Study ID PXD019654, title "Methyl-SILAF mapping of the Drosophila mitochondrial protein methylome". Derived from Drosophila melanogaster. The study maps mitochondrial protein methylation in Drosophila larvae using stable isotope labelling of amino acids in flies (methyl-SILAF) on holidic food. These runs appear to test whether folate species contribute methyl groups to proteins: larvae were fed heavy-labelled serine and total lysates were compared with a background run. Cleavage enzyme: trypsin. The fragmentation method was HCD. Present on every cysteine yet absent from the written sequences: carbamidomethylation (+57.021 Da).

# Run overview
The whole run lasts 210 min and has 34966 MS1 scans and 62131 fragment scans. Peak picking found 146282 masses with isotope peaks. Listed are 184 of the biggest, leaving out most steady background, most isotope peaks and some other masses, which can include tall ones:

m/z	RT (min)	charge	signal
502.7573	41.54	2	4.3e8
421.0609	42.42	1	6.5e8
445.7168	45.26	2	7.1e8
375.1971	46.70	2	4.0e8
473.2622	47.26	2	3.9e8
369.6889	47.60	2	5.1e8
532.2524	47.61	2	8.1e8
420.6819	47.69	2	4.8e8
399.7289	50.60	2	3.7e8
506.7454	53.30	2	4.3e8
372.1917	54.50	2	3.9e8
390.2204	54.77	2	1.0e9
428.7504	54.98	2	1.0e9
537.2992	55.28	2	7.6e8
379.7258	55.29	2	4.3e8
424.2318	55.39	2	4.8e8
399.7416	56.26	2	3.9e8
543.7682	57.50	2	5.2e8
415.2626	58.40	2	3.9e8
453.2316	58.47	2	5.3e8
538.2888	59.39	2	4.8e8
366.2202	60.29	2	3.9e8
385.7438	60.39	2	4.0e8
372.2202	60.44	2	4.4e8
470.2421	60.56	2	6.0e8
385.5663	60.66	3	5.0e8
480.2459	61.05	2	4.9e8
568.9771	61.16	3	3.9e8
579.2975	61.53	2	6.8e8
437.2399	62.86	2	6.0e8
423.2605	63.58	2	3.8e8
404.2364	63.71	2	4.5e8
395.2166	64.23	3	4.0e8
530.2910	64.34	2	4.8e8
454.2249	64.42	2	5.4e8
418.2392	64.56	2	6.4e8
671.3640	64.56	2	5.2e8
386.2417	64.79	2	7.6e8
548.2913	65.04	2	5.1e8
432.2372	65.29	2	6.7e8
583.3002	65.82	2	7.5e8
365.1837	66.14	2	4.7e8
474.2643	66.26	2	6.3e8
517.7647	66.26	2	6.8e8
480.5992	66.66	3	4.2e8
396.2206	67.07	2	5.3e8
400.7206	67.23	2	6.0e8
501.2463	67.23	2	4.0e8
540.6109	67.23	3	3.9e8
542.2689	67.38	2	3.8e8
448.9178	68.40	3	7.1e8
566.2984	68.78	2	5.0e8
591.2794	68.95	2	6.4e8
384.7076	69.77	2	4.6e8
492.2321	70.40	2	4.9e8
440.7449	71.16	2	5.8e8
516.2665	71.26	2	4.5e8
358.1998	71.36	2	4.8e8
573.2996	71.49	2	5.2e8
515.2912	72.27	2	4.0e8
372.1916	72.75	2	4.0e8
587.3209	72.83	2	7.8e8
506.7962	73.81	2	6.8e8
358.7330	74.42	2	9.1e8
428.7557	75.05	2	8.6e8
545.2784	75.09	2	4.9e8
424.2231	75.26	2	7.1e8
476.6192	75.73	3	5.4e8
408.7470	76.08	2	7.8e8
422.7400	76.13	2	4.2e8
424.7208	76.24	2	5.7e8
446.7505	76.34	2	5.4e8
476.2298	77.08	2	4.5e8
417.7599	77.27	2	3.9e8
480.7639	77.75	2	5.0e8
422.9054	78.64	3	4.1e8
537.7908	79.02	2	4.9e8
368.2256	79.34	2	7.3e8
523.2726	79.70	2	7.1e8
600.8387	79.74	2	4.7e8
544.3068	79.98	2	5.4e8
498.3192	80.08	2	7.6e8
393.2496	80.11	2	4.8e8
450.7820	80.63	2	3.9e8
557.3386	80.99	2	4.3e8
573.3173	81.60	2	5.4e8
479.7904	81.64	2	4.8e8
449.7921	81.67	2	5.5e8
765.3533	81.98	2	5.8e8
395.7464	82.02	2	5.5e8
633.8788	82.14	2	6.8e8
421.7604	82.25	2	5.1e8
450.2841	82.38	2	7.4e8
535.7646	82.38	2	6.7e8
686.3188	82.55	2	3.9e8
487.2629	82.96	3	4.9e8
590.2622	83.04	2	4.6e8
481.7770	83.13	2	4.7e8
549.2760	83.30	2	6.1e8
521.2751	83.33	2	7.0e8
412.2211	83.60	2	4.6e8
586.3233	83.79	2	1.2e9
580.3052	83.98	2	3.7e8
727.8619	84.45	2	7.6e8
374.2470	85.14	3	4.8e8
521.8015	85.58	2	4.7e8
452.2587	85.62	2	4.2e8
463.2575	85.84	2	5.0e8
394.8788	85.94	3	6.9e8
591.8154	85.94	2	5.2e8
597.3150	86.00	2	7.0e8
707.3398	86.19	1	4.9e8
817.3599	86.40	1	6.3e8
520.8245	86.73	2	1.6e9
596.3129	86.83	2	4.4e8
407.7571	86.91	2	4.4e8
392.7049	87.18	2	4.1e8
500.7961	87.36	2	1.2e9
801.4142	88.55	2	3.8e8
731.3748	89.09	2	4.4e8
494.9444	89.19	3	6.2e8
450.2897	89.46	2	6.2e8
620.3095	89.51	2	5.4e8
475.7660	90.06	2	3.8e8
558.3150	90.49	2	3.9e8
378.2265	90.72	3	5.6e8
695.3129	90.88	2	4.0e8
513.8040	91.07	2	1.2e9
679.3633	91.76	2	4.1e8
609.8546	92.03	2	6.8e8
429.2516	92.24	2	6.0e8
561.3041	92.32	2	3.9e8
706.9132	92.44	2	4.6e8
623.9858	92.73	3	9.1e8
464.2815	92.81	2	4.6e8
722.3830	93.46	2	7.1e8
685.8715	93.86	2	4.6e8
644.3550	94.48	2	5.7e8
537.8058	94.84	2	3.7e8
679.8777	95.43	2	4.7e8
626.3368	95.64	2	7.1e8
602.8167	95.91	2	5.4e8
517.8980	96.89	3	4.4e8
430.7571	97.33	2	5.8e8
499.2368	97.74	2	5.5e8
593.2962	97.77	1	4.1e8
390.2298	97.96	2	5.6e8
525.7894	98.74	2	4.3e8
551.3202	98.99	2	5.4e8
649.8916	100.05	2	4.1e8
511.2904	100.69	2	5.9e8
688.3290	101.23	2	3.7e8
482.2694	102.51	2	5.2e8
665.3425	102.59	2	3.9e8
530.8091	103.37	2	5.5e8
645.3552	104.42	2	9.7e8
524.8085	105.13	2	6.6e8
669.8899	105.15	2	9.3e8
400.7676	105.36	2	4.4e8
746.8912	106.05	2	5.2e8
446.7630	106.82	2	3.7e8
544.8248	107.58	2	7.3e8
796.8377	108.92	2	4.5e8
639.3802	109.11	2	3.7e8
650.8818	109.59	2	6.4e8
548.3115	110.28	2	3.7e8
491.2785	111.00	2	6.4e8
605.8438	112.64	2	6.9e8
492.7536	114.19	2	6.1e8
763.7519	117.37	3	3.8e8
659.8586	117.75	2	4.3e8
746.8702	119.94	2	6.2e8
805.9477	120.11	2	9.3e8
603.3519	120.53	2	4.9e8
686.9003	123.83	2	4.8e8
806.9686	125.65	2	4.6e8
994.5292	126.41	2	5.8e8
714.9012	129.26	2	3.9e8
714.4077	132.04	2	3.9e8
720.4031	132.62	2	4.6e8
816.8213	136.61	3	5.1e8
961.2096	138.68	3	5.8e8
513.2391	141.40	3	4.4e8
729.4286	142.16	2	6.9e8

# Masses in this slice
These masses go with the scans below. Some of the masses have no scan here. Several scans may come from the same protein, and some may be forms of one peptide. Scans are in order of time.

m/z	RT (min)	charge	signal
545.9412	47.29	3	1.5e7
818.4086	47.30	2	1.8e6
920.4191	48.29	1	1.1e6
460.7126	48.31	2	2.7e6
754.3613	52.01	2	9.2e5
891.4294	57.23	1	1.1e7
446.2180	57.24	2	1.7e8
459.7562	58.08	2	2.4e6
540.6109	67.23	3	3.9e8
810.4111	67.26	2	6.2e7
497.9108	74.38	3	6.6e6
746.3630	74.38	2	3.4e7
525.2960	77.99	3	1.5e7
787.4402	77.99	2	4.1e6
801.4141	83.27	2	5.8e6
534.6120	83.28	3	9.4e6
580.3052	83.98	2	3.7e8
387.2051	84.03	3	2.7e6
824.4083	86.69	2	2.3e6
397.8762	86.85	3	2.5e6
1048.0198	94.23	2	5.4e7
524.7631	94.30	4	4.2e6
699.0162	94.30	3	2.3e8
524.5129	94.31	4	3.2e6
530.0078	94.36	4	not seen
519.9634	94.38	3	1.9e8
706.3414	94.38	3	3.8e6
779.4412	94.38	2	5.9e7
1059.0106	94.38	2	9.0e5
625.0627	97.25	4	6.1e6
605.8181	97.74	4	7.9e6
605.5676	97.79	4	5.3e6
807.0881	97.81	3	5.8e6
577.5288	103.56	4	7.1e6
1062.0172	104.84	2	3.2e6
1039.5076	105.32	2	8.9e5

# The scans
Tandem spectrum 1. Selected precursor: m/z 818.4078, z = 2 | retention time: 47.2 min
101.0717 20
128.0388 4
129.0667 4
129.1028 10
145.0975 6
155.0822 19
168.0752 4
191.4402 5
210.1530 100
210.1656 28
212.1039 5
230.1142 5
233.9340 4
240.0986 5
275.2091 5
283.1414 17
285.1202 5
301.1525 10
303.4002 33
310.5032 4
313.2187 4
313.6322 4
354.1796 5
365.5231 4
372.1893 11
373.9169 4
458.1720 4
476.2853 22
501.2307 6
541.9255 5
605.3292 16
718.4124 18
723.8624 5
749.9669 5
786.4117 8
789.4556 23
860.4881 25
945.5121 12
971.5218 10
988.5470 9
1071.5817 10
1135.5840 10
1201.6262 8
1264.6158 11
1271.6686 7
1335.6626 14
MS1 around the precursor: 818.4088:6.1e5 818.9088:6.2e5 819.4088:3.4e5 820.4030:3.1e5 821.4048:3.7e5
Call: ATQAEM(+15.99)QAALESNKK
Estimated confidence: very high
Also possible: none
Interpreted peaks: y8 at 860.4881 | y7 at 789.4556 | y4 at 476.2853 | immonium Q at 101.0717 | b2-H2O at 155.0822 | y6 at 718.4124 | b3-H2O at 283.1414 | y5 at 605.3292 | y12 at 1335.6626 | b4 at 372.1893 | y11 at 1264.6158 | b3 at 301.1525 | y1-H2O at 129.1028 | y10 at 1135.5840 | y10-CH4SO at 1071.5817 | y9-NH3 at 971.5218 | y9 at 988.5470 | prec-CH4SO++ at 786.4117 | y12-CH4SO at 1271.6686 | a2 at 145.0975 | b5 at 501.2307 | int. TQ at 230.1142 | int. TQ-H2O at 212.1039 | b4-H2O at 354.1796 | y2 at 275.2091

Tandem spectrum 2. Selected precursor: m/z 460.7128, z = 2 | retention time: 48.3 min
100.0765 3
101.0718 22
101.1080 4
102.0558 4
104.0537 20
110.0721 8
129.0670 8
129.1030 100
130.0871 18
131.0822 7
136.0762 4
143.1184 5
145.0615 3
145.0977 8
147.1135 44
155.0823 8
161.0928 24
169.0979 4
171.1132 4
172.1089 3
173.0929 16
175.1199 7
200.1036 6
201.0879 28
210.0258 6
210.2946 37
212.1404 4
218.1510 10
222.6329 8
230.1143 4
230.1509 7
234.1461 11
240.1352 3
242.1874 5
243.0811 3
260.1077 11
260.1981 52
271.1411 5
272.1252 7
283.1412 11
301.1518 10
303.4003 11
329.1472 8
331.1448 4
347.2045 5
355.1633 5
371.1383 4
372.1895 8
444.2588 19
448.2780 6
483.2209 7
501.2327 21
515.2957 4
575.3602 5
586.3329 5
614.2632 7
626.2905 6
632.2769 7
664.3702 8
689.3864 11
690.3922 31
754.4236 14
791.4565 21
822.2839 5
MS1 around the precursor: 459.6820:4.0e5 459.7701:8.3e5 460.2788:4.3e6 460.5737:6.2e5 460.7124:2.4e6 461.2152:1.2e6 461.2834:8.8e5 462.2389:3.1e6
Compared with scan 1, this peptide measures about 715.39 Da lighter. Shared peaks include scan 1's b3, b4 and b5.
Call: ATQAEMQAA
Estimated confidence: very high
Also possible: none
Interpreted peaks: y2 at 161.0928 | immonium Q at 101.0718 | b5 at 501.2327 | immonium M at 104.0537 | b2 at 173.0929 | b3-H2O at 283.1412 | b3 at 301.1518 | b2-H2O at 155.0823 | int. QAE at 329.1472 | a2 at 145.0977 | b4 at 372.1895 | b5-H2O at 483.2209 | b6-H2O at 614.2632 | b6 at 632.2769 | y3-NH3 at 272.1252 | b4-NH3 at 355.1633 | y3-H2O at 271.1411 | int. MQA at 331.1448 | immonium E at 102.0558

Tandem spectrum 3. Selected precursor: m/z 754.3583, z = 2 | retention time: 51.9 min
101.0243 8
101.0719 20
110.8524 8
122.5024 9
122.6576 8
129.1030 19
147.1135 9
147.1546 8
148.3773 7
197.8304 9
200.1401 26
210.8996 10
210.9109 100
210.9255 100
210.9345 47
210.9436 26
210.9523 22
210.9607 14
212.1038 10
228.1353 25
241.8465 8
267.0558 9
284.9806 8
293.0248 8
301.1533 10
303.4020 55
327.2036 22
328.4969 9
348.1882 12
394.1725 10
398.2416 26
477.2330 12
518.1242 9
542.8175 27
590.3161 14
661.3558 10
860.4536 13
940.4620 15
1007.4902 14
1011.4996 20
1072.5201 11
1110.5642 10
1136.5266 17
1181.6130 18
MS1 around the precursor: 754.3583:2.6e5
Relative to scan 1, the neutral mass is about 128.10 Da lighter. Recurring here: scan 1's b3. Shifted by that mass: that scan's y2 to 147.1135 (y1 here), y4 to 348.1882 (y3 here), y5 to 477.2330 (y4 here), y6 to 590.3161 (y5 here), y7 to 661.3558 (y6 here).
Call: ATQAEM(+15.99)QAALESNK
Estimated confidence: high
Also possible: none
Interpreted peaks: immonium Q at 101.0719 | y1-H2O at 129.1030 | y10 at 1136.5266 | y9 at 1007.4902 | y5 at 590.3161 | y8 at 860.4536 | y4 at 477.2330 | y3 at 348.1882 | y6 at 661.3558 | b3 at 301.1533 | y1 at 147.1135

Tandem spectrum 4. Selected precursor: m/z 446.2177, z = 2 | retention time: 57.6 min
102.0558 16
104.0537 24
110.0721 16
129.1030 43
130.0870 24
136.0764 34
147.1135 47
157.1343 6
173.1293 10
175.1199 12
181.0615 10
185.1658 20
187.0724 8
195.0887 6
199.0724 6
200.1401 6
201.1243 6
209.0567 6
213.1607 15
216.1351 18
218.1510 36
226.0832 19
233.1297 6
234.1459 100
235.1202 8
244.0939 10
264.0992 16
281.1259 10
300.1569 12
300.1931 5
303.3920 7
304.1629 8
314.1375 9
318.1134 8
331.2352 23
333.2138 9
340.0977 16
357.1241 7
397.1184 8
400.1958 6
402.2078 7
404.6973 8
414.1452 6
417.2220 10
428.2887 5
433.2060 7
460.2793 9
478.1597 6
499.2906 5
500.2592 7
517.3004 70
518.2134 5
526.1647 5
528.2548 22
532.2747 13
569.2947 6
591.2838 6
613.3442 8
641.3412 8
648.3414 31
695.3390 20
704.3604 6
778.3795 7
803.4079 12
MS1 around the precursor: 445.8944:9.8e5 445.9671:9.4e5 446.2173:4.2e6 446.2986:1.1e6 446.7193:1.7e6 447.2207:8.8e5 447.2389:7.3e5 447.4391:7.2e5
Call: ENMGELAK
Estimated confidence: very high
Also possible: none
Interpreted peaks: y5 at 517.3004 | y1 at 147.1135 | y1-H2O at 129.1030 | y2 at 218.1510 | y6 at 648.3414 | immonium M at 104.0537 | y1-NH3 at 130.0870 | y3 at 331.2352 | b2-H2O at 226.0832 | a1 at 102.0558 | int. GEL at 300.1569 | b2 at 244.0939 | y4 at 460.2793 | int. MGE at 318.1134 | b3-H2O at 357.1241 | y2-H2O at 200.1401 | b4-H2O at 414.1452 | y2-NH3 at 201.1243 | y5-H2O at 499.2906

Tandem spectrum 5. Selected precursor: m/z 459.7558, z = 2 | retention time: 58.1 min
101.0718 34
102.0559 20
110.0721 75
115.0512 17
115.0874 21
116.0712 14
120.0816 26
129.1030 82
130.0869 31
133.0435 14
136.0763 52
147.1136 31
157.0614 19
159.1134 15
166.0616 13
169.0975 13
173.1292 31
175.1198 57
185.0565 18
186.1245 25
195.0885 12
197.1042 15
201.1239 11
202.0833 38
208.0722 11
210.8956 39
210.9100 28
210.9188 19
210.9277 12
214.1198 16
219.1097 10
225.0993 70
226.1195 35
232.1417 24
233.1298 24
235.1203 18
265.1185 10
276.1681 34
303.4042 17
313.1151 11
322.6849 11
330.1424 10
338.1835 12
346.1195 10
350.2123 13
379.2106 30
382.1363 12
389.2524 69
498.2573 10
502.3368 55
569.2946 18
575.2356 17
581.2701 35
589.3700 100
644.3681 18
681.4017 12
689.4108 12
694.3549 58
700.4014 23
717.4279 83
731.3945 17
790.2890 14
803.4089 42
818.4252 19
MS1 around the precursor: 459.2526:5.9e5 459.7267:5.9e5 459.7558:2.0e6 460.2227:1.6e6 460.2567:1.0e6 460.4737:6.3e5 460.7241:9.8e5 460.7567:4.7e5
Call: SNQSILTR
Estimated confidence: very high
Also possible: none
Interpreted peaks: y5 at 589.3700 | y6 at 717.4279 | y3 at 389.2524 | y1 at 175.1198 | y4 at 502.3368 | b2 at 202.0833 | immonium Q at 101.0718 | y2 at 276.1681 | y6-NH3 at 700.4014 | b2-NH3 at 185.0565 | y6-H2O++ at 350.2123 | b3-NH3 at 313.1151 | b3 at 330.1424

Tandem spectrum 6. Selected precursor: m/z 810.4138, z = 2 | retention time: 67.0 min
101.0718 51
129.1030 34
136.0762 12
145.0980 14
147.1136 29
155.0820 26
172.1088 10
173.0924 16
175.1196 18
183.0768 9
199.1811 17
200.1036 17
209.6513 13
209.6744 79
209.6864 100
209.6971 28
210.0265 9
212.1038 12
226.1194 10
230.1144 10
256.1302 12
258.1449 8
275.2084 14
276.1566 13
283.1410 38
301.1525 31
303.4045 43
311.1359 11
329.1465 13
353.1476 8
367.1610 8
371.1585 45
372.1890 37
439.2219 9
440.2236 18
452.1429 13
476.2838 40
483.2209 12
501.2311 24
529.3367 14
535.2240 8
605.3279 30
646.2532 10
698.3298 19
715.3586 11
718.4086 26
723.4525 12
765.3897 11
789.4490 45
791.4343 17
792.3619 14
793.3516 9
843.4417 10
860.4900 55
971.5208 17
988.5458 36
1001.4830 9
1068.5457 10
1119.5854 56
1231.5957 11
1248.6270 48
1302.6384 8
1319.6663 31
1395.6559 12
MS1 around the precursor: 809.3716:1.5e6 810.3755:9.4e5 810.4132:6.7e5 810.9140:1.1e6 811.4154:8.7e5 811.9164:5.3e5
Compared with scan 1, this peptide measures about 15.99 Da lighter. The peaks in common include scan 1's b5, y2, y4, y5, y6, y7, y8 and y9. Shifted by that mass: scan 1's y10 to 1119.5854, y11 to 1248.6270, y12 to 1319.6663.
Call: ATQAEMQAALESNKK
Estimated confidence: very high
Also possible: none
Interpreted peaks: y10 at 1119.5854 | y8 at 860.4900 | immonium Q at 101.0718 | y11 at 1248.6270 | y7 at 789.4490 | y4 at 476.2838 | b3-H2O at 283.1410 | b4 at 372.1890 | y9 at 988.5458 | y1-H2O at 129.1030 | y12 at 1319.6663 | b3 at 301.1525 | y5 at 605.3279 | y1 at 147.1136 | b2-H2O at 155.0820 | y6 at 718.4086 | b5 at 501.2311 | y9-NH3 at 971.5208 | int. QA at 200.1036 | b2 at 173.0924 | y2 at 275.2084 | a2 at 145.0980 | int. QAE at 329.1465 | b5-H2O at 483.2209 | int. TQ-H2O at 212.1038 | y11-NH3 at 1231.5957 | y13-H2O++ at 715.3586 | int. QAE-H2O at 311.1359 | int. QA-CO at 172.1088 | int. TQ at 230.1144 | y12-NH3 at 1302.6384

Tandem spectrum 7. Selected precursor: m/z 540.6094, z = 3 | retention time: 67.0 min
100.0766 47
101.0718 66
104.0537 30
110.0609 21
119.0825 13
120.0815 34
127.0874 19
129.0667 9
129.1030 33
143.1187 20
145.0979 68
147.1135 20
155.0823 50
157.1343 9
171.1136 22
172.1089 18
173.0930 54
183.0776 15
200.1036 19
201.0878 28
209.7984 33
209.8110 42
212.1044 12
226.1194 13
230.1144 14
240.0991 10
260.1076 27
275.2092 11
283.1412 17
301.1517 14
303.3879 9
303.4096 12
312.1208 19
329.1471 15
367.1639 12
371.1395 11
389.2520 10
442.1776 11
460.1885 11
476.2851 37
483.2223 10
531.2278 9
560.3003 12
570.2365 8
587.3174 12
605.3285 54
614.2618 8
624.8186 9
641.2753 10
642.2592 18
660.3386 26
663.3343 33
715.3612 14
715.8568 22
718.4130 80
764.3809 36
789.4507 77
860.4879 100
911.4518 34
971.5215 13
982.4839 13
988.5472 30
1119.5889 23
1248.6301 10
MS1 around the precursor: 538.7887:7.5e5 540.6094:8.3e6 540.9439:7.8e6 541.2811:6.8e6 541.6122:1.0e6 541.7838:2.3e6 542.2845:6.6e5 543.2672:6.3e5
Same neutral mass as scan 6, in a different charge state and at about the same time. The peaks in common include that scan's y4, y5, y6, y7, y8, y9, y10 and y11.
Call: ATQAEMQAALESNKK
Estimated confidence: very high
Also possible: none
Interpreted peaks: y8 at 860.4879 | y6 at 718.4130 | y7 at 789.4507 | a2 at 145.0979 | immonium Q at 101.0718 | y5 at 605.3285 | b2 at 173.0930 | b2-H2O at 155.0823 | y4 at 476.2851 | y1-H2O at 129.1030 | immonium M at 104.0537 | y9 at 988.5472 | int. AE at 201.0878 | int. MQ at 260.1076 | y12++ at 660.3386 | y10 at 1119.5889 | y13-NH3++ at 715.8568 | y1 at 147.1135 | int. QA at 200.1036 | int. QA-CO at 172.1089 | b3-H2O at 283.1412 | int. QAE at 329.1471 | int. AE-H2O at 183.0776 | b3 at 301.1517 | y13-H2O++ at 715.3612 | int. TQ at 230.1144 | y9-NH3 at 971.5215 | y10++ at 560.3003 | int. TQ-H2O at 212.1044 | y5-H2O at 587.3174 | int. QAEM at 460.1885 | y2 at 275.2092 | y3 at 389.2520 | y11 at 1248.6301 | b5-H2O at 483.2223 | y11++ at 624.8186 | b6-H2O at 614.2618
Probably co-isolated: VAFTGSTDVGK [z=2] - b2 at 171.1136 | y7 at 663.3343 | y8 at 764.3809 | y9 at 911.4518 | y10 at 982.4839

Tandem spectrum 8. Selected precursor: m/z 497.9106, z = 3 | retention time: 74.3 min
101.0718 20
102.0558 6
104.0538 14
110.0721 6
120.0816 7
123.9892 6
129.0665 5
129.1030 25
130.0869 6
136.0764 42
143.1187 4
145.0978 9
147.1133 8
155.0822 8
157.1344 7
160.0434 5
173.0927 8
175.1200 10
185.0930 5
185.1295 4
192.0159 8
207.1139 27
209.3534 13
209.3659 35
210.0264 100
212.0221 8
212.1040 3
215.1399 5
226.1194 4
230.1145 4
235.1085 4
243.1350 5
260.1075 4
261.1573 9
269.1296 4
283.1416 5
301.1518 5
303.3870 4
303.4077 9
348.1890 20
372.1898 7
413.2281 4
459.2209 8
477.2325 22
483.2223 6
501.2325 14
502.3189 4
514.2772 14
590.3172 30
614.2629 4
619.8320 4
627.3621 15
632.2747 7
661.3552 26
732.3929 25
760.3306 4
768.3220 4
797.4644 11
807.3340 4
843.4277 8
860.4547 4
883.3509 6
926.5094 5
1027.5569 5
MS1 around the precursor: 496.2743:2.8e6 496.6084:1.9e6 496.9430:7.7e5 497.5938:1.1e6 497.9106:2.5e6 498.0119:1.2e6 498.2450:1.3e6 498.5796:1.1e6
Compared with scan 3, the neutral mass is about 15.99 Da lighter. Recurring here: scan 3's b3, y1, y3, y4, y5, y6 and y8.
Call: ATQAEMQAALESNK
Estimated confidence: very high
Also possible: none
Interpreted peaks: y5 at 590.3172 | y6 at 661.3552 | y7 at 732.3929 | y1-H2O at 129.1030 | y4 at 477.2325 | immonium Q at 101.0718 | y3 at 348.1890 | immonium M at 104.0538 | b5 at 501.2325 | y2 at 261.1573 | a2 at 145.0978 | y1 at 147.1133 | b2 at 173.0927 | y8-NH3 at 843.4277 | b2-H2O at 155.0822 | y4-H2O at 459.2209 | b6 at 632.2747 | b4 at 372.1898 | y1-NH3 at 130.0869 | immonium E at 102.0558 | b5-H2O at 483.2223 | b3-H2O at 283.1416 | b3 at 301.1518 | b6-H2O at 614.2629 | y4-H2O++ at 230.1145 | y8 at 860.4547 | b7 at 760.3306

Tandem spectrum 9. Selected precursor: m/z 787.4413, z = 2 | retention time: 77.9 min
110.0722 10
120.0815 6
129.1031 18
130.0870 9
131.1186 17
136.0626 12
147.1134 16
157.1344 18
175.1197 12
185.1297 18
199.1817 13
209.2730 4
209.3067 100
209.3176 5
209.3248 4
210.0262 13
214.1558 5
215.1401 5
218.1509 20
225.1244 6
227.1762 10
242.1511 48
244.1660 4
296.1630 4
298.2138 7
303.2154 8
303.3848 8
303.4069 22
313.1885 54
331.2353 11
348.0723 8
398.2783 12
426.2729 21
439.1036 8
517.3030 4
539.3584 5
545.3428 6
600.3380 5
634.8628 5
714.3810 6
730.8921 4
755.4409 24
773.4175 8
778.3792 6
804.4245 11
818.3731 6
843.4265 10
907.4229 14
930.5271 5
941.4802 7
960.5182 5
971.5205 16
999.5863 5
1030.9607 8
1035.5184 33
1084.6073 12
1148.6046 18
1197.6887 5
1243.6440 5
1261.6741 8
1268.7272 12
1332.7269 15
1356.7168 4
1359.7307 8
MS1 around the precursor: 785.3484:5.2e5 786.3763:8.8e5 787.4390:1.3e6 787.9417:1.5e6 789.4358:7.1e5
Compared with scan 4, the neutral mass is about 682.45 Da heavier. Recurring here: that scan's y1, y2, y3 and y5.
Call: LQALIKENM(+15.99)GELAK
Estimated confidence: very high
Also possible: none
Interpreted peaks: b3 at 313.1885 | b2 at 242.1511 | y9 at 1035.5184 | prec-CH4SO++ at 755.4409 | b4 at 426.2729 | y2 at 218.1509 | y1-H2O at 129.1031 | y10 at 1148.6046 | y1 at 147.1134 | y9-CH4SO at 971.5205 | y12 at 1332.7269 | y8 at 907.4229 | a4 at 398.2783 | y10-CH4SO at 1084.6073 | y12-CH4SO at 1268.7272 | y3 at 331.2353 | y8-CH4SO at 843.4265 | y1-NH3 at 130.0870 | int. ALI at 298.2138 | b13++ at 714.3810 | y7 at 778.3792 | b2-NH3 at 225.1244 | b11 at 1243.6440 | y11-CH4SO at 1197.6887 | b5 at 539.3584 | a2 at 214.1558 | y6-CH4SO at 600.3380 | y5 at 517.3030 | b12 at 1356.7168 | y13++ at 730.8921 | b3-NH3 at 296.1630

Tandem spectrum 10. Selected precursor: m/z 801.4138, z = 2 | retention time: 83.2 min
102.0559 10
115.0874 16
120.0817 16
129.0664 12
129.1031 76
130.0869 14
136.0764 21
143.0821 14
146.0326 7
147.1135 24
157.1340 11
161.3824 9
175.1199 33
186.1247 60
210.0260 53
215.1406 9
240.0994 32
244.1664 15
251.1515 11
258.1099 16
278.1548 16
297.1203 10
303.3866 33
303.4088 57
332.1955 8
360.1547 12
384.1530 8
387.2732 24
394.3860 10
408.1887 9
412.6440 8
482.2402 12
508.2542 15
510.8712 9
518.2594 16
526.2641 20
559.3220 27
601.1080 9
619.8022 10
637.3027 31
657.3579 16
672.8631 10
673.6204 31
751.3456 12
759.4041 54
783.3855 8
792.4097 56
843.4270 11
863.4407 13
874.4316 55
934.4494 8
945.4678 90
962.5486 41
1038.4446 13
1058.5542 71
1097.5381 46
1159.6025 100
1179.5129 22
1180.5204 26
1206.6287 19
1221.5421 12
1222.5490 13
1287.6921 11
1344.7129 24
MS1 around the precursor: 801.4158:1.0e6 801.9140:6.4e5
Call: EQGKTLADAEGDVLR
Estimated confidence: very high
Also possible: none
Interpreted peaks: y11 at 1159.6025 | y9 at 945.4678 | y10 at 1058.5542 | int. GK at 186.1247 | prec-H2O++ at 792.4097 | y8 at 874.4316 | y7 at 759.4041 | y1 at 175.1199 | b2-H2O at 240.0994 | y5 at 559.3220 | y3 at 387.2732 | y13 at 1344.7129 | b5-H2O at 526.2641 | b6 at 657.3579 | b2 at 258.1099 | y12 at 1287.6921 | b8 at 843.4270 | b3-H2O at 297.1203 | y13++ at 672.8631 | a1 at 102.0559 | int. TL at 215.1406

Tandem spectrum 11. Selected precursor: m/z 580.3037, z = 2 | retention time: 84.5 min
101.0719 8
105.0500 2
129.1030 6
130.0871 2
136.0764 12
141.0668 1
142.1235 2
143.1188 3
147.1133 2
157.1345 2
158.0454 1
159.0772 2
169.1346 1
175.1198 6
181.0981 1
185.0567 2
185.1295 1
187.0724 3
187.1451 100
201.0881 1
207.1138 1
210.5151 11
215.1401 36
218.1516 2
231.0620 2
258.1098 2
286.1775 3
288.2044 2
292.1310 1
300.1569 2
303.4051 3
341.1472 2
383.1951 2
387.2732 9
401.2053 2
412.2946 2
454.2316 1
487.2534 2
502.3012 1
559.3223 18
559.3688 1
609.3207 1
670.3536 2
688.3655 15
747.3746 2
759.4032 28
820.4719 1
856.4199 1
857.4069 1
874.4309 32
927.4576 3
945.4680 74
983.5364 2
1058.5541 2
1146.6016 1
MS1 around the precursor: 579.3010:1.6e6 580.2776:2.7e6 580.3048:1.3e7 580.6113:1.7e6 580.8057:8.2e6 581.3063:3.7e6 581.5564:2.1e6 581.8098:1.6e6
Relative to scan 10, the neutral mass is about 442.22 Da lighter. Shared peaks include that scan's y1, y3, y5, y7, y8, y9 and y10. Moved by the same mass: that scan's b6 to 215.1401 (b2 here), b8 to 401.2053 (b4 here).
Call: TLADAEGDVLR
Estimated confidence: very high
Also possible: none
Interpreted peaks: a2 at 187.1451 | y9 at 945.4680 | b2 at 215.1401 | y8 at 874.4309 | y7 at 759.4032 | y5 at 559.3223 | y6 at 688.3655 | y3 at 387.2732 | y1 at 175.1198 | b3 at 286.1775 | int. AD at 187.0724 | y9-H2O at 927.4576 | int. LA-CO at 157.1345 | y2 at 288.2044 | b4 at 401.2053 | int. LAD at 300.1569 | b4-H2O at 383.1951 | int. AD-CO at 159.0772 | int. ADA at 258.1098 | y10 at 1058.5541 | y6-H2O at 670.3536 | int. LA at 185.1295 | int. AE at 201.0881 | y4 at 502.3012 | y8-H2O at 856.4199 | y8-NH3 at 857.4069 | b5-H2O at 454.2316

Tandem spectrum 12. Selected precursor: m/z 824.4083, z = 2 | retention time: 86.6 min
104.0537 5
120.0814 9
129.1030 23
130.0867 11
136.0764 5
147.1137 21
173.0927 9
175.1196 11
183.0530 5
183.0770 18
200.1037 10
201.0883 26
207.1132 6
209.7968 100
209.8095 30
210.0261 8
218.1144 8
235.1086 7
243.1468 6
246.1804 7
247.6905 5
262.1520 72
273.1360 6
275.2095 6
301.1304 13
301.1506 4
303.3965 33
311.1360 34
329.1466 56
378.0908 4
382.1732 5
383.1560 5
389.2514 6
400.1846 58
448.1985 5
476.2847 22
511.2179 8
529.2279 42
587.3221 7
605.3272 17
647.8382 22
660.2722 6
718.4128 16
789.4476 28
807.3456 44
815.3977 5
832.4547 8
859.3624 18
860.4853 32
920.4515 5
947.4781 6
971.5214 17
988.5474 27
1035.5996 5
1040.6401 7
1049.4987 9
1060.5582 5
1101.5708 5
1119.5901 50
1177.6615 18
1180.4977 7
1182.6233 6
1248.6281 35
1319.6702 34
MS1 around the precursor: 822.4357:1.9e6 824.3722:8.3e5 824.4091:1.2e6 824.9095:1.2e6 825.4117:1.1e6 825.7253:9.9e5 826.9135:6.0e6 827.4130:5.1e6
Against scan 6, the neutral mass is about 27.99 Da heavier. Recurring here: that scan's y5, y6, y7, y8, y9, y10, y11 and y12. Shifted by that mass: scan 6's b2 to 201.0883, b3 to 329.1466, b4 to 400.1846, b5 to 529.2279.
Call: (+27.99)-ATQAEMQAALESNKK
Estimated confidence: high
Also possible: none
Interpreted peaks: b4 at 400.1846 | b3 at 329.1466 | y10 at 1119.5901 | b5 at 529.2279 | y11 at 1248.6281 | b3-H2O at 311.1360 | y12 at 1319.6702 | y8 at 860.4853 | y7 at 789.4476 | y9 at 988.5474 | b2 at 201.0883 | y1-H2O at 129.1030 | y4 at 476.2847 | y1 at 147.1137 | b2-H2O at 183.0770 | b8 at 859.3624 | y9-NH3 at 971.5214 | y5 at 605.3272 | y6 at 718.4128 | y1-NH3 at 130.0867 | int. QA at 200.1037 | a2 at 173.0927 | b5-H2O at 511.2179 | y5-H2O at 587.3221 | y3 at 389.2514 | b6 at 660.2722 | int. NK at 243.1468 | y2 at 275.2095 | prec-H2O++ at 815.3977 | y10-H2O at 1101.5708 | b4-H2O at 382.1732 | b4-NH3 at 383.1560 | immonium M at 104.0537 | a3 at 301.1506

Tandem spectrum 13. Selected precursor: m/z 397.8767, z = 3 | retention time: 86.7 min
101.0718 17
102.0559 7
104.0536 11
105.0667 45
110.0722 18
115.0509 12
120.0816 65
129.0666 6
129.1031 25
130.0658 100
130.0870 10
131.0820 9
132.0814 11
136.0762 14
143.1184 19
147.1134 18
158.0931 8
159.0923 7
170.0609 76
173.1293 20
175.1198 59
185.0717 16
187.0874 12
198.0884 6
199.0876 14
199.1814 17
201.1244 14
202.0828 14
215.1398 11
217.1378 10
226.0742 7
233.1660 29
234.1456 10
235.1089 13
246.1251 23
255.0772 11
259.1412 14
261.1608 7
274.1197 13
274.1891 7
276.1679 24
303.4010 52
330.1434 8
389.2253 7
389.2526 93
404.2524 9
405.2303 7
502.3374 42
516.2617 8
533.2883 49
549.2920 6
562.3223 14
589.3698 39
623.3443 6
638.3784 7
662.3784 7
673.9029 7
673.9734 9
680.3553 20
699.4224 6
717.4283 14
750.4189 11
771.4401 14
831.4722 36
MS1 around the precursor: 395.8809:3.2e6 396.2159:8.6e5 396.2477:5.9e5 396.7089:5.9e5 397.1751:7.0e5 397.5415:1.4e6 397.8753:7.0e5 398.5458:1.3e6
Against scan 5, this peptide measures about 273.11 Da heavier. Recurring here: scan 5's y1, y2, y3, y4, y5 and y6.
Call: SWSNQSILTR
Estimated confidence: very high
Also possible: none
Interpreted peaks: y3 at 389.2526 | y1 at 175.1198 | y4 at 502.3374 | y5 at 589.3698 | y7 at 831.4722 | y2 at 276.1679 | a2 at 246.1251 | immonium Q at 101.0718 | y2-NH3 at 259.1412 | y6 at 717.4283 | b2 at 274.1197 | int. SNQ at 330.1434 | y1-NH3 at 158.0931 | immonium W at 159.0923 | y6-H2O at 699.4224

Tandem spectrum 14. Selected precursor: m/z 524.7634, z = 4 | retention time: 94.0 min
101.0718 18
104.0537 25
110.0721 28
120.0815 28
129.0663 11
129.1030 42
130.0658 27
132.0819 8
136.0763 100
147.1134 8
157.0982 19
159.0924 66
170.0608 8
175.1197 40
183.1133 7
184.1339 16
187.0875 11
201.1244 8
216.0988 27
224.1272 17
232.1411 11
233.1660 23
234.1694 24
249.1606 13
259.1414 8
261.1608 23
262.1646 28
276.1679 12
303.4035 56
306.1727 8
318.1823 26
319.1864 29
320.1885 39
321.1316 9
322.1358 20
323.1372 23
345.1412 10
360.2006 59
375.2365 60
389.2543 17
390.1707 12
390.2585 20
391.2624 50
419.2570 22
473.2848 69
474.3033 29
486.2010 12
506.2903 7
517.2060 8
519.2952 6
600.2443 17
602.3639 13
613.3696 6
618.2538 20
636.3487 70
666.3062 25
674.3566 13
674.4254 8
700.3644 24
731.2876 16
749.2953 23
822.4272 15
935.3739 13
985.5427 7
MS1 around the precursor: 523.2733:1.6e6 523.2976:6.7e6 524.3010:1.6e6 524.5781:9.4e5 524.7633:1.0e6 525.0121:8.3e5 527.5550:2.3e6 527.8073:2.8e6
Call: TNEWIDVHDPATNQVVTR at M+1
Estimated confidence: high
Also possible: none
Interpreted peaks: immonium W at 159.0924 | y3 at 375.2365 | y1 at 175.1197 | y4 at 474.3033 | immonium H at 110.0721 | b2 at 216.0988 | immonium Q at 101.0718 | y5 at 602.3639 | y2 at 276.1679 | b3 at 345.1412 | y2-NH3 at 259.1414 | y9 at 985.5427

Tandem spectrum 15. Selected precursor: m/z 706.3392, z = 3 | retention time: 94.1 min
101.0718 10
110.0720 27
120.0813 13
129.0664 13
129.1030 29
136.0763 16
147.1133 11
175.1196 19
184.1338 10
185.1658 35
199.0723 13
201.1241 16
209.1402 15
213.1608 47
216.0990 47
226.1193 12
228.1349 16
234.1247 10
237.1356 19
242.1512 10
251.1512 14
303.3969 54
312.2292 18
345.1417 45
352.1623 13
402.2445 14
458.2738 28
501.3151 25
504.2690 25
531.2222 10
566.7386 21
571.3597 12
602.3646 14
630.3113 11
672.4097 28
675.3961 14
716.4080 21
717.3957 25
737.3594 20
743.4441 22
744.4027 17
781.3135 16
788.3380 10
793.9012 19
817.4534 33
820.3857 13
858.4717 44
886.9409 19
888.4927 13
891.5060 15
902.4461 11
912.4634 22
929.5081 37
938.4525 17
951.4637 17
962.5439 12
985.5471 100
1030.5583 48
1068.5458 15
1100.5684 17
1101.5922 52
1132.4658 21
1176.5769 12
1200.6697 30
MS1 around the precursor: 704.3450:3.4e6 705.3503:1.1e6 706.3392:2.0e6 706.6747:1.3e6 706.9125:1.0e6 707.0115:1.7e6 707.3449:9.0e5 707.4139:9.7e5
Call: TNEWIDVHDPATNQVVTR with a sodium ion in place of a proton (+21.982 Da) (unlocalised)
Estimated confidence: high
Also possible: none
Interpreted peaks: y9 at 985.5471 | b2 at 216.0990 | b3 at 345.1417 | y7 at 817.4534 | immonium H at 110.0720 | b9++ at 566.7386 | y6 at 716.4080 | b9 at 1132.4658 | y13++ at 737.3594 | y1 at 175.1196 | y15++ at 886.9409 | y14++ at 793.9012 | y16++ at 951.4637 | y10 at 1100.5684 | b6 at 781.3135 | y5 at 602.3646 | int. VHD at 352.1623 | b2-NH3 at 199.0723 | y8 at 888.4927 | immonium Q at 101.0718 | b4 at 531.2222

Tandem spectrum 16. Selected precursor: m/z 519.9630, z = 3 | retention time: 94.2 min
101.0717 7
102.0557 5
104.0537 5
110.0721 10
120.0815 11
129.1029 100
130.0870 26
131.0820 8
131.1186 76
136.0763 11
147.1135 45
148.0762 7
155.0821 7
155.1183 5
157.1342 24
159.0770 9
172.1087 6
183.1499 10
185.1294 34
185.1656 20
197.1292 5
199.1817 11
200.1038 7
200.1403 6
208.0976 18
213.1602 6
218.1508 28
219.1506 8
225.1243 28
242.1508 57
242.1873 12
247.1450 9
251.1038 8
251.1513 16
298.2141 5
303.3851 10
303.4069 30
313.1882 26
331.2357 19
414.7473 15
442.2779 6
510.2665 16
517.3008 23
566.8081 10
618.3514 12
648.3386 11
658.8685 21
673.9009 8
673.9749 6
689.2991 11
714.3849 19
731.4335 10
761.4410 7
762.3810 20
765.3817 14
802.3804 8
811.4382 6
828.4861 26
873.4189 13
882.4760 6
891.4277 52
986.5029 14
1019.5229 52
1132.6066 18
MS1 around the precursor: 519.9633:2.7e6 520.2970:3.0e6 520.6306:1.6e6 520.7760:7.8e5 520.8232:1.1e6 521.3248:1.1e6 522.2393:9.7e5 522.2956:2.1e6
Relative to scan 9, this peptide measures about 16.00 Da lighter. Shared peaks include scan 9's b2, b3, y1, y2, y3 and y5. Moved by the same mass: scan 9's y7 to 762.3810, y8 to 891.4277, y9 to 1019.5229, y10 to 1132.6066.
Call: LQALIKENMGELAK
Estimated confidence: very high
Also possible: none
Interpreted peaks: y1-H2O at 129.1029 | b2 at 242.1508 | y9 at 1019.5229 | y8 at 891.4277 | y1 at 147.1135 | int. AL at 185.1294 | b2-NH3 at 225.1243 | y2 at 218.1508 | y1-NH3 at 130.0870 | b3 at 313.1882 | int. AL-CO at 157.1342 | y5 at 517.3008 | y12++ at 658.8685 | y7 at 762.3810 | y13-NH3++ at 714.3849 | y3 at 331.2357 | y10 at 1132.6066 | y9++ at 510.2665 | y8-H2O at 873.4189 | int. IK at 242.1873 | y6 at 648.3386 | y10++ at 566.8081 | int. QA at 200.1038 | immonium Q at 101.0717 | y2-H2O at 200.1403 | int. QA-CO at 172.1087 | int. ALI at 298.2141 | immonium M at 104.0537 | immonium E at 102.0557

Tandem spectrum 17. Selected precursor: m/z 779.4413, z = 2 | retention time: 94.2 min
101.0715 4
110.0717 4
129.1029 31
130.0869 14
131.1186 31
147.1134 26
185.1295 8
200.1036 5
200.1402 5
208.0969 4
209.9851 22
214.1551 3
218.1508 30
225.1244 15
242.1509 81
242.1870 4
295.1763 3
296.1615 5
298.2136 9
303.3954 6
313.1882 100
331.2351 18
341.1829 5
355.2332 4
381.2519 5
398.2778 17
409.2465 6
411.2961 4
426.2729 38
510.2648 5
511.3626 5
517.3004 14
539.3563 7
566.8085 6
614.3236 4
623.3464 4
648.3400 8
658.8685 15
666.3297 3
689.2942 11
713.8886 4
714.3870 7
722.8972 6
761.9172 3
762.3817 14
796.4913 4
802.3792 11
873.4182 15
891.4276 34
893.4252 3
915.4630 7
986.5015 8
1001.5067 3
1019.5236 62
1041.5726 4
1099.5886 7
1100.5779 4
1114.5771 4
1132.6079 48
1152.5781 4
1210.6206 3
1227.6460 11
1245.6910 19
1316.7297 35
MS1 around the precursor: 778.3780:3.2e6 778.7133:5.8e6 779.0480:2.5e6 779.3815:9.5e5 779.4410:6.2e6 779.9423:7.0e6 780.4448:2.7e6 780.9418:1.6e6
The same neutral mass as scan 16, in a different charge state and at about the same time. Shared peaks include that scan's y6, y7, y8, y9, y9++, y10, y10++ and y12++.
Call: LQALIKENMGELAK
Estimated confidence: very high
Also possible: none
Interpreted peaks: b3 at 313.1882 | b2 at 242.1509 | y9 at 1019.5236 | y10 at 1132.6079 | b4 at 426.2729 | y12 at 1316.7297 | y8 at 891.4276 | y1-H2O at 129.1029 | y2 at 218.1508 | y1 at 147.1134 | y11 at 1245.6910 | y3 at 331.2351 | a4 at 398.2778 | y12++ at 658.8685 | b2-NH3 at 225.1244 | y8-H2O at 873.4182 | y5 at 517.3004 | y7 at 762.3817 | y1-NH3 at 130.0869 | b11 at 1227.6460 | int. ALI at 298.2136 | int. AL at 185.1295 | y6 at 648.3400 | b5 at 539.3563 | y13-NH3++ at 714.3870 | y10++ at 566.8085 | y13++ at 722.8972 | b4-NH3 at 409.2465 | b3-NH3 at 296.1615 | int. QA at 200.1036 | a5 at 511.3626 | y2-H2O at 200.1402 | y9++ at 510.2648 | y11++ at 623.3464 | y13-H2O++ at 713.8886 | b7 at 796.4913 | immonium Q at 101.0715 | b9 at 1041.5726 | int. IK at 242.1870 | b11++ at 614.3236 | b3-H2O at 295.1763 | b11-NH3 at 1210.6206 | y9-H2O at 1001.5067 | a2 at 214.1551

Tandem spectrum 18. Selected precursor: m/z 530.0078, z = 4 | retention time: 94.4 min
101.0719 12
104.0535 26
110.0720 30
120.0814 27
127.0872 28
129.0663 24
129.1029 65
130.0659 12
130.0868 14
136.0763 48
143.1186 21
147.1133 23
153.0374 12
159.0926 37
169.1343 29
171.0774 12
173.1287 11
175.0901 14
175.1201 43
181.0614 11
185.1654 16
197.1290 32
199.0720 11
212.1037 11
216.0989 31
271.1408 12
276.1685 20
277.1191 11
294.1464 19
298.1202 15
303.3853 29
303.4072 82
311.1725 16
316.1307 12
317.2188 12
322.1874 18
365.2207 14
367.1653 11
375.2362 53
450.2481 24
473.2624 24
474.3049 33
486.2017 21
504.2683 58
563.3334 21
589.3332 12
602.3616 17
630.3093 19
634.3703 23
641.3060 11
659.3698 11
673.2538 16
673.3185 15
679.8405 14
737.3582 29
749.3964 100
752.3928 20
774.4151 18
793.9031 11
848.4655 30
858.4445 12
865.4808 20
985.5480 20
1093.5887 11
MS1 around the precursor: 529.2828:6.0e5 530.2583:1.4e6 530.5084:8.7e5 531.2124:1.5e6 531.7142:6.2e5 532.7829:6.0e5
Same neutral mass as scan 15, in a different charge state and at about the same time. A modification may sit on another residue here, which would move the fragments between the two sites. Recurring here: that scan's b2, y1, y5, y9, y13++ and y14++.
Call: TNEWIDVHDPATNQVVTR with a sodium ion in place of a proton (+21.982 Da) (unlocalised)
Estimated confidence: high
Also possible: none
Interpreted peaks: y3 at 375.2362 | y1 at 175.1201 | immonium W at 159.0926 | y4 at 474.3049 | b2 at 216.0989 | immonium H at 110.0720 | y13++ at 737.3582 | y2 at 276.1685 | y9 at 985.5480 | y11++ at 630.3093 | y5 at 602.3616 | y12++ at 679.8405 | immonium Q at 101.0719 | b2-NH3 at 199.0720 | y14++ at 793.9031

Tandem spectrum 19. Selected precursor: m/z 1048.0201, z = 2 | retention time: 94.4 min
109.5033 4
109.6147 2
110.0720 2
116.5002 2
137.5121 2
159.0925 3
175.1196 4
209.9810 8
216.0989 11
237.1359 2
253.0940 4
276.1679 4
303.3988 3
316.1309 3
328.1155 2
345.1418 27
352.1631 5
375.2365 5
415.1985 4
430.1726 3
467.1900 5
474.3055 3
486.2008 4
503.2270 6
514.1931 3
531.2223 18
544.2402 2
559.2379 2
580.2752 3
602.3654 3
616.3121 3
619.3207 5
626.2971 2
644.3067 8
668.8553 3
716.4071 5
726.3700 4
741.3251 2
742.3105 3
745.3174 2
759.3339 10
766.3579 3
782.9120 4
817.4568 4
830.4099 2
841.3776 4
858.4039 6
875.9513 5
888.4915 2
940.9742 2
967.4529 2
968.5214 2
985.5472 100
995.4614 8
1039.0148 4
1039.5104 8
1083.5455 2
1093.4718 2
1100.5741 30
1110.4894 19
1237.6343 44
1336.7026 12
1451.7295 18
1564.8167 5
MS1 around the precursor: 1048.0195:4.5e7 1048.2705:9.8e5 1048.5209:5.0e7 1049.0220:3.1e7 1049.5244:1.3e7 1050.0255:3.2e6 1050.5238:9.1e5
Against scan 15, this peptide measures about 21.97 Da lighter. Shared peaks include that scan's b4, y1, y5, y6, y7, y8, y9 and y10. Moved by the same mass, divided by the ion's charge: that scan's b6 to 759.3339, b9 to 1110.4894, y13++ to 726.3700, y14++ to 782.9120, y15++ to 875.9513.
Call: TNEWIDVHDPATNQVVTR
Estimated confidence: very high
Also possible: none
Interpreted peaks: y9 at 985.5472 | y11 at 1237.6343 | y10 at 1100.5741 | b3 at 345.1418 | b9 at 1110.4894 | b4 at 531.2223 | y13 at 1451.7295 | y12 at 1336.7026 | b2 at 216.0989 | b6 at 759.3339 | b8 at 995.4614 | b5 at 644.3067 | prec-NH3++ at 1039.5104 | b7 at 858.4039 | a4 at 503.2270 | y14 at 1564.8167 | y15++ at 875.9513 | y3 at 375.2365 | int. DVH at 352.1631 | y11++ at 619.3207 | int. DVHD at 467.1900 | y6 at 716.4071 | int. HD at 253.0940 | y2 at 276.1679 | b7-NH3 at 841.3776 | prec-H2O++ at 1039.0148 | y1 at 175.1196 | y13++ at 726.3700 | y7 at 817.4568 | y14++ at 782.9120 | int. WID at 415.1985 | immonium W at 159.0925 | int. EW at 316.1309 | y12++ at 668.8553 | int. NEW at 430.1726 | b4-NH3 at 514.1931 | y4 at 474.3055 | a5 at 616.3121 | b6-NH3 at 742.3105 | y5 at 602.3654 | int. EWID at 544.2402 | immonium H at 110.0720 | y8 at 888.4915 | b3-NH3 at 328.1155 | y9-NH3 at 968.5214 | int. VH at 237.1359 | b6-H2O at 741.3251 | y10-NH3 at 1083.5455 | b9-NH3 at 1093.4718 | b5-H2O at 626.2971 | a7 at 830.4099

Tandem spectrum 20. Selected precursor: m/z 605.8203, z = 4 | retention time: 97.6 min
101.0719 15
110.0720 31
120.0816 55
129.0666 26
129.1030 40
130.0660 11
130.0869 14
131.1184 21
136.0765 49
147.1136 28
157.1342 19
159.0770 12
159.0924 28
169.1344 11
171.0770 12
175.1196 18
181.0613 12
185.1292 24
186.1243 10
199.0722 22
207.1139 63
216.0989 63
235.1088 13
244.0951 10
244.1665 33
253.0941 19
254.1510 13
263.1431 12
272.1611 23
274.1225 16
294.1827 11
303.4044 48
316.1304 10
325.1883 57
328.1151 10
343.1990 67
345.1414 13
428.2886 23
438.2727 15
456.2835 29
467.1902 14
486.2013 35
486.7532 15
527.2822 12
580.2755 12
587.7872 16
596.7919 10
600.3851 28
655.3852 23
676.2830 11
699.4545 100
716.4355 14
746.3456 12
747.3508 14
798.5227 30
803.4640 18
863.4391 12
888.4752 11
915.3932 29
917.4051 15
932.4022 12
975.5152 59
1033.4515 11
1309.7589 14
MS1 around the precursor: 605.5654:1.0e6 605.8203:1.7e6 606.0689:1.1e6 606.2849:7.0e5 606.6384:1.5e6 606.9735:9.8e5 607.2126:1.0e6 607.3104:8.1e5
Call: TNEWIDVHDPATNQVVTRVPK at M+1
Estimated confidence: very high
Also possible: none
Interpreted peaks: y6 at 699.4545 | b2 at 216.0989 | y1-H2O at 129.1030 | y2 at 244.1665 | immonium H at 110.0720 | y7 at 798.5227 | y5 at 600.3851 | immonium W at 159.0924 | y1 at 147.1136 | y12++ at 655.3852 | b2-NH3 at 199.0722 | immonium Q at 101.0719 | int. DVHD at 467.1902 | y1-NH3 at 130.0869 | y12 at 1309.7589 | b3 at 345.1414 | y16++ at 888.4752 | b3-NH3 at 328.1151

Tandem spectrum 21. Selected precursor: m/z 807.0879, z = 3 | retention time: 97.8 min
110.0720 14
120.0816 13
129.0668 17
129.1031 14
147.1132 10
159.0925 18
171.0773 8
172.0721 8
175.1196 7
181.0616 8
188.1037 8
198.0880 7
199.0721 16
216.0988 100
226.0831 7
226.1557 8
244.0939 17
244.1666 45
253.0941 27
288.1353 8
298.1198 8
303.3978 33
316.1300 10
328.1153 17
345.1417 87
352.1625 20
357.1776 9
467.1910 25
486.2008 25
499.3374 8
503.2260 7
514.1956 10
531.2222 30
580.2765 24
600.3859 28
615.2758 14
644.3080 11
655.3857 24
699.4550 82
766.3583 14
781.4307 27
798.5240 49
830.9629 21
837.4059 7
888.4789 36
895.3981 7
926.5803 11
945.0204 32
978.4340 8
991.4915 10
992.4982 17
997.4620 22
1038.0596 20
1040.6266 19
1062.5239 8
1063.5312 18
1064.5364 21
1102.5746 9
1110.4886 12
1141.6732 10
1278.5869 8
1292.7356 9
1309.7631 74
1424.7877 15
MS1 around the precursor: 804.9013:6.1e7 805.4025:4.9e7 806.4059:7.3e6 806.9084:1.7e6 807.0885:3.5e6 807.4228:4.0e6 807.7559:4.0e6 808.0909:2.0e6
Relative to scan 19, this peptide measures about 324.22 Da heavier. Shared peaks include that scan's b2, b3, b4, b5 and b9. Shifted by that mass: that scan's y1 to 499.3374 (y4 here), y2 to 600.3859 (y5 here), y3 to 699.4550 (y6 here), y4 to 798.5240 (y7 here), y5 to 926.5803 (y8 here).
Call: TNEWIDVHDPATNQVVTRVPK
Estimated confidence: very high
Also possible: none
Interpreted peaks: b2 at 216.0988 | b3 at 345.1417 | y6 at 699.4550 | y12 at 1309.7631 | y7 at 798.5240 | y2 at 244.1666 | y16++ at 888.4789 | y17++ at 945.0204 | b4 at 531.2222 | y5 at 600.3859 | y14++ at 781.4307 | int. HD at 253.0941 | int. DVHD at 467.1910 | y12++ at 655.3857 | y15++ at 830.9629 | y18++ at 1038.0596 | int. DVH at 352.1625 | y9 at 1040.6266 | immonium W at 159.0925 | int. NE at 244.0939 | b3-NH3 at 328.1153 | b2-NH3 at 199.0721 | y13 at 1424.7877 | y1-H2O at 129.1031 | immonium H at 110.0720 | b9 at 1110.4886 | b5 at 644.3080 | y8 at 926.5803 | y10 at 1141.6732 | b4-NH3 at 514.1956 | int. EW at 316.1300 | y1 at 147.1132 | y12-NH3 at 1292.7356 | y19++ at 1102.5746 | y2-H2O at 226.1557 | b8-NH3 at 978.4340 | y4 at 499.3374 | a2 at 188.1037 | int. EW-H2O at 298.1198 | b11 at 1278.5869 | int. EW-CO at 288.1353 | a4 at 503.2260 | b2-H2O at 198.0880 | int. NE-H2O at 226.0831

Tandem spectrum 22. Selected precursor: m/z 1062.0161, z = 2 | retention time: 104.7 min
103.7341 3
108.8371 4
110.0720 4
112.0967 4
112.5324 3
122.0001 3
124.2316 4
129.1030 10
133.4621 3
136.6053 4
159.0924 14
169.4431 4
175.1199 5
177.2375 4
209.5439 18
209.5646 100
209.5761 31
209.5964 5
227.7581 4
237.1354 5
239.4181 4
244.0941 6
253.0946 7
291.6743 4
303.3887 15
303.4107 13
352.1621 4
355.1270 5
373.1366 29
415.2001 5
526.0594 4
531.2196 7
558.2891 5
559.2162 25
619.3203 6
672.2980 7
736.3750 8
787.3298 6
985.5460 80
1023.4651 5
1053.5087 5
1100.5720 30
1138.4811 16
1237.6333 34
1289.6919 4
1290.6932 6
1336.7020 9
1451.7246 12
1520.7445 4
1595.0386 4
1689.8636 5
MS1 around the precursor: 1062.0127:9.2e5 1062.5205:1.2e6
Relative to scan 19, this peptide measures about 27.99 Da heavier. Shared peaks include that scan's y1, y9, y10, y11, y11++, y12 and y13. Moved by the same mass: that scan's b2 to 244.0941, b3 to 373.1366, b4 to 559.2162, b5 to 672.2980, b6 to 787.3298.
Call: (+27.99)-TNEWIDVHDPATNQVVTR
Estimated confidence: high
Also possible: none
Interpreted peaks: y9 at 985.5460 | y11 at 1237.6333 | y10 at 1100.5720 | b3 at 373.1366 | b4 at 559.2162 | b9 at 1138.4811 | immonium W at 159.0924 | y13 at 1451.7246 | y12 at 1336.7020 | int. HD at 253.0946 | b5 at 672.2980 | a4 at 531.2196 | b6 at 787.3298 | y11++ at 619.3203 | b2 at 244.0941 | b8 at 1023.4651 | prec-NH3++ at 1053.5087 | int. WID at 415.2001 | int. VH at 237.1354 | y1 at 175.1199 | b3-H2O at 355.1270 | int. DVH at 352.1621 | immonium H at 110.0720

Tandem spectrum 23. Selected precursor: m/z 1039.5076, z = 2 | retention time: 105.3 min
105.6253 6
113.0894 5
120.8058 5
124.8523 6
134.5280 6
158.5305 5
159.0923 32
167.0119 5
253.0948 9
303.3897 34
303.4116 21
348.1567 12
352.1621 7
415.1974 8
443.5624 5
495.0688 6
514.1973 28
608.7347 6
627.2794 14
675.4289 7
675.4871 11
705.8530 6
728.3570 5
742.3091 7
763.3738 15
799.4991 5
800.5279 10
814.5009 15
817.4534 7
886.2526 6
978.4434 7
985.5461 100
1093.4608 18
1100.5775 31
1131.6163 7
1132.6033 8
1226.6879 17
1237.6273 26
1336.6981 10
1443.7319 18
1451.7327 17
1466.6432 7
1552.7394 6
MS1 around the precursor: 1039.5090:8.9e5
Call: TN(-17.03)EWIDVHDPATNQVVTR
Estimated confidence: very low
Also possible: none
Interpreted peaks: y9 at 985.5461 | immonium W at 159.0923 | y10 at 1100.5775 | b4 at 514.1973 | y11 at 1237.6273 | b9 at 1093.4608 | y13 at 1451.7327 | b5 at 627.2794 | y12 at 1336.6981 | int. HD at 253.0948 | int. WID at 415.1974 | y7 at 817.4534 | b6 at 742.3091 | int. DVH at 352.1621 | b8 at 978.4434

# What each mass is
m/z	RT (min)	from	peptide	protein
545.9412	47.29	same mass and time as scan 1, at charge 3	ATQAEM(+15.99)QAALESNKK	CG17896
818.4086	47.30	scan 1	ATQAEM(+15.99)QAALESNKK	CG17896
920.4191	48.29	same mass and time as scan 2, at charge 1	ATQAEMQAA	CG17896
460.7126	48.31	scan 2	ATQAEMQAA	CG17896
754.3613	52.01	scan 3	ATQAEM(+15.99)QAALESNK	CG17896
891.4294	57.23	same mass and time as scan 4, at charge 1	ENMGELAK	CG17896
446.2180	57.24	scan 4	ENMGELAK	CG17896
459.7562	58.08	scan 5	SNQSILTR	CG17896
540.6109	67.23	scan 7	ATQAEMQAALESNKK	CG17896
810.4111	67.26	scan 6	ATQAEMQAALESNKK	CG17896
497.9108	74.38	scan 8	ATQAEMQAALESNK	CG17896
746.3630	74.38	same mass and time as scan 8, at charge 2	ATQAEMQAALESNK	CG17896
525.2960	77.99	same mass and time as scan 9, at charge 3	LQALIKENM(+15.99)GELAK	CG17896
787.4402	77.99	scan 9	LQALIKENM(+15.99)GELAK	CG17896
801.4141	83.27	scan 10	EQGKTLADAEGDVLR	CG17896
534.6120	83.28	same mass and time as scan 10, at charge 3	EQGKTLADAEGDVLR	CG17896
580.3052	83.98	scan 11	TLADAEGDVLR	CG17896
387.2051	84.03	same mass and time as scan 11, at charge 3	TLADAEGDVLR	CG17896
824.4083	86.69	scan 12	(+27.99)-ATQAEMQAALESNKK	CG17896
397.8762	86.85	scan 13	SWSNQSILTR	CG17896
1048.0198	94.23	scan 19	TNEWIDVHDPATNQVVTR	CG17896
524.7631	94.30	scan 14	TNEWIDVHDPATNQVVTR at M+1	CG17896
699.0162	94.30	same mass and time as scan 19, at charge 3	TNEWIDVHDPATNQVVTR	CG17896
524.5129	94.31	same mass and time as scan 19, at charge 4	TNEWIDVHDPATNQVVTR	CG17896
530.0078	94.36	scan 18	TNEWIDVHDPATNQVVTR and a sodium ion in place of a proton (+21.982 Da), position not fixed by the fragments	CG17896
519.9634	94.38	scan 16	LQALIKENMGELAK	CG17896
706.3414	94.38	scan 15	TNEWIDVHDPATNQVVTR with a sodium ion in place of a proton (+21.982 Da); the site is not settled	CG17896
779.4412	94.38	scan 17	LQALIKENMGELAK	CG17896
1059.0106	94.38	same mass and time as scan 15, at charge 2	TNEWIDVHDPATNQVVTR and a sodium ion in place of a proton (+21.982 Da), position not fixed by the fragments	CG17896
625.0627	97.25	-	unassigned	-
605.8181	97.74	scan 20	TNEWIDVHDPATNQVVTRVPK at M+1	CG17896
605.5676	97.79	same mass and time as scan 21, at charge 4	TNEWIDVHDPATNQVVTRVPK	CG17896
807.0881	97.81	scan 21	TNEWIDVHDPATNQVVTRVPK	CG17896
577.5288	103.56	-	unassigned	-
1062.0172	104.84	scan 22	(+27.99)-TNEWIDVHDPATNQVVTR	CG17896
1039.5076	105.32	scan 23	TN(-17.03)EWIDVHDPATNQVVTR (only a guess)	CG17896, if the peptide is right

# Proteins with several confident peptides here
- Scans 1, 2, 3, 4, 5, 6, 7, 8, 9, 10, 11, 12, 13, 14, 15, 16, 17, 18, 19, 20, 21 and 22: 11 peptides of Probable methylmalonate-semialdehyde/malonate-semialdehyde dehydrogenase [acylating], mitochondrial (CG17896, Q7KW39). These scans cover residues 39-74, 78-87, 94-107 and 112-126 of its 520 residues. Scan 23 may belong here too.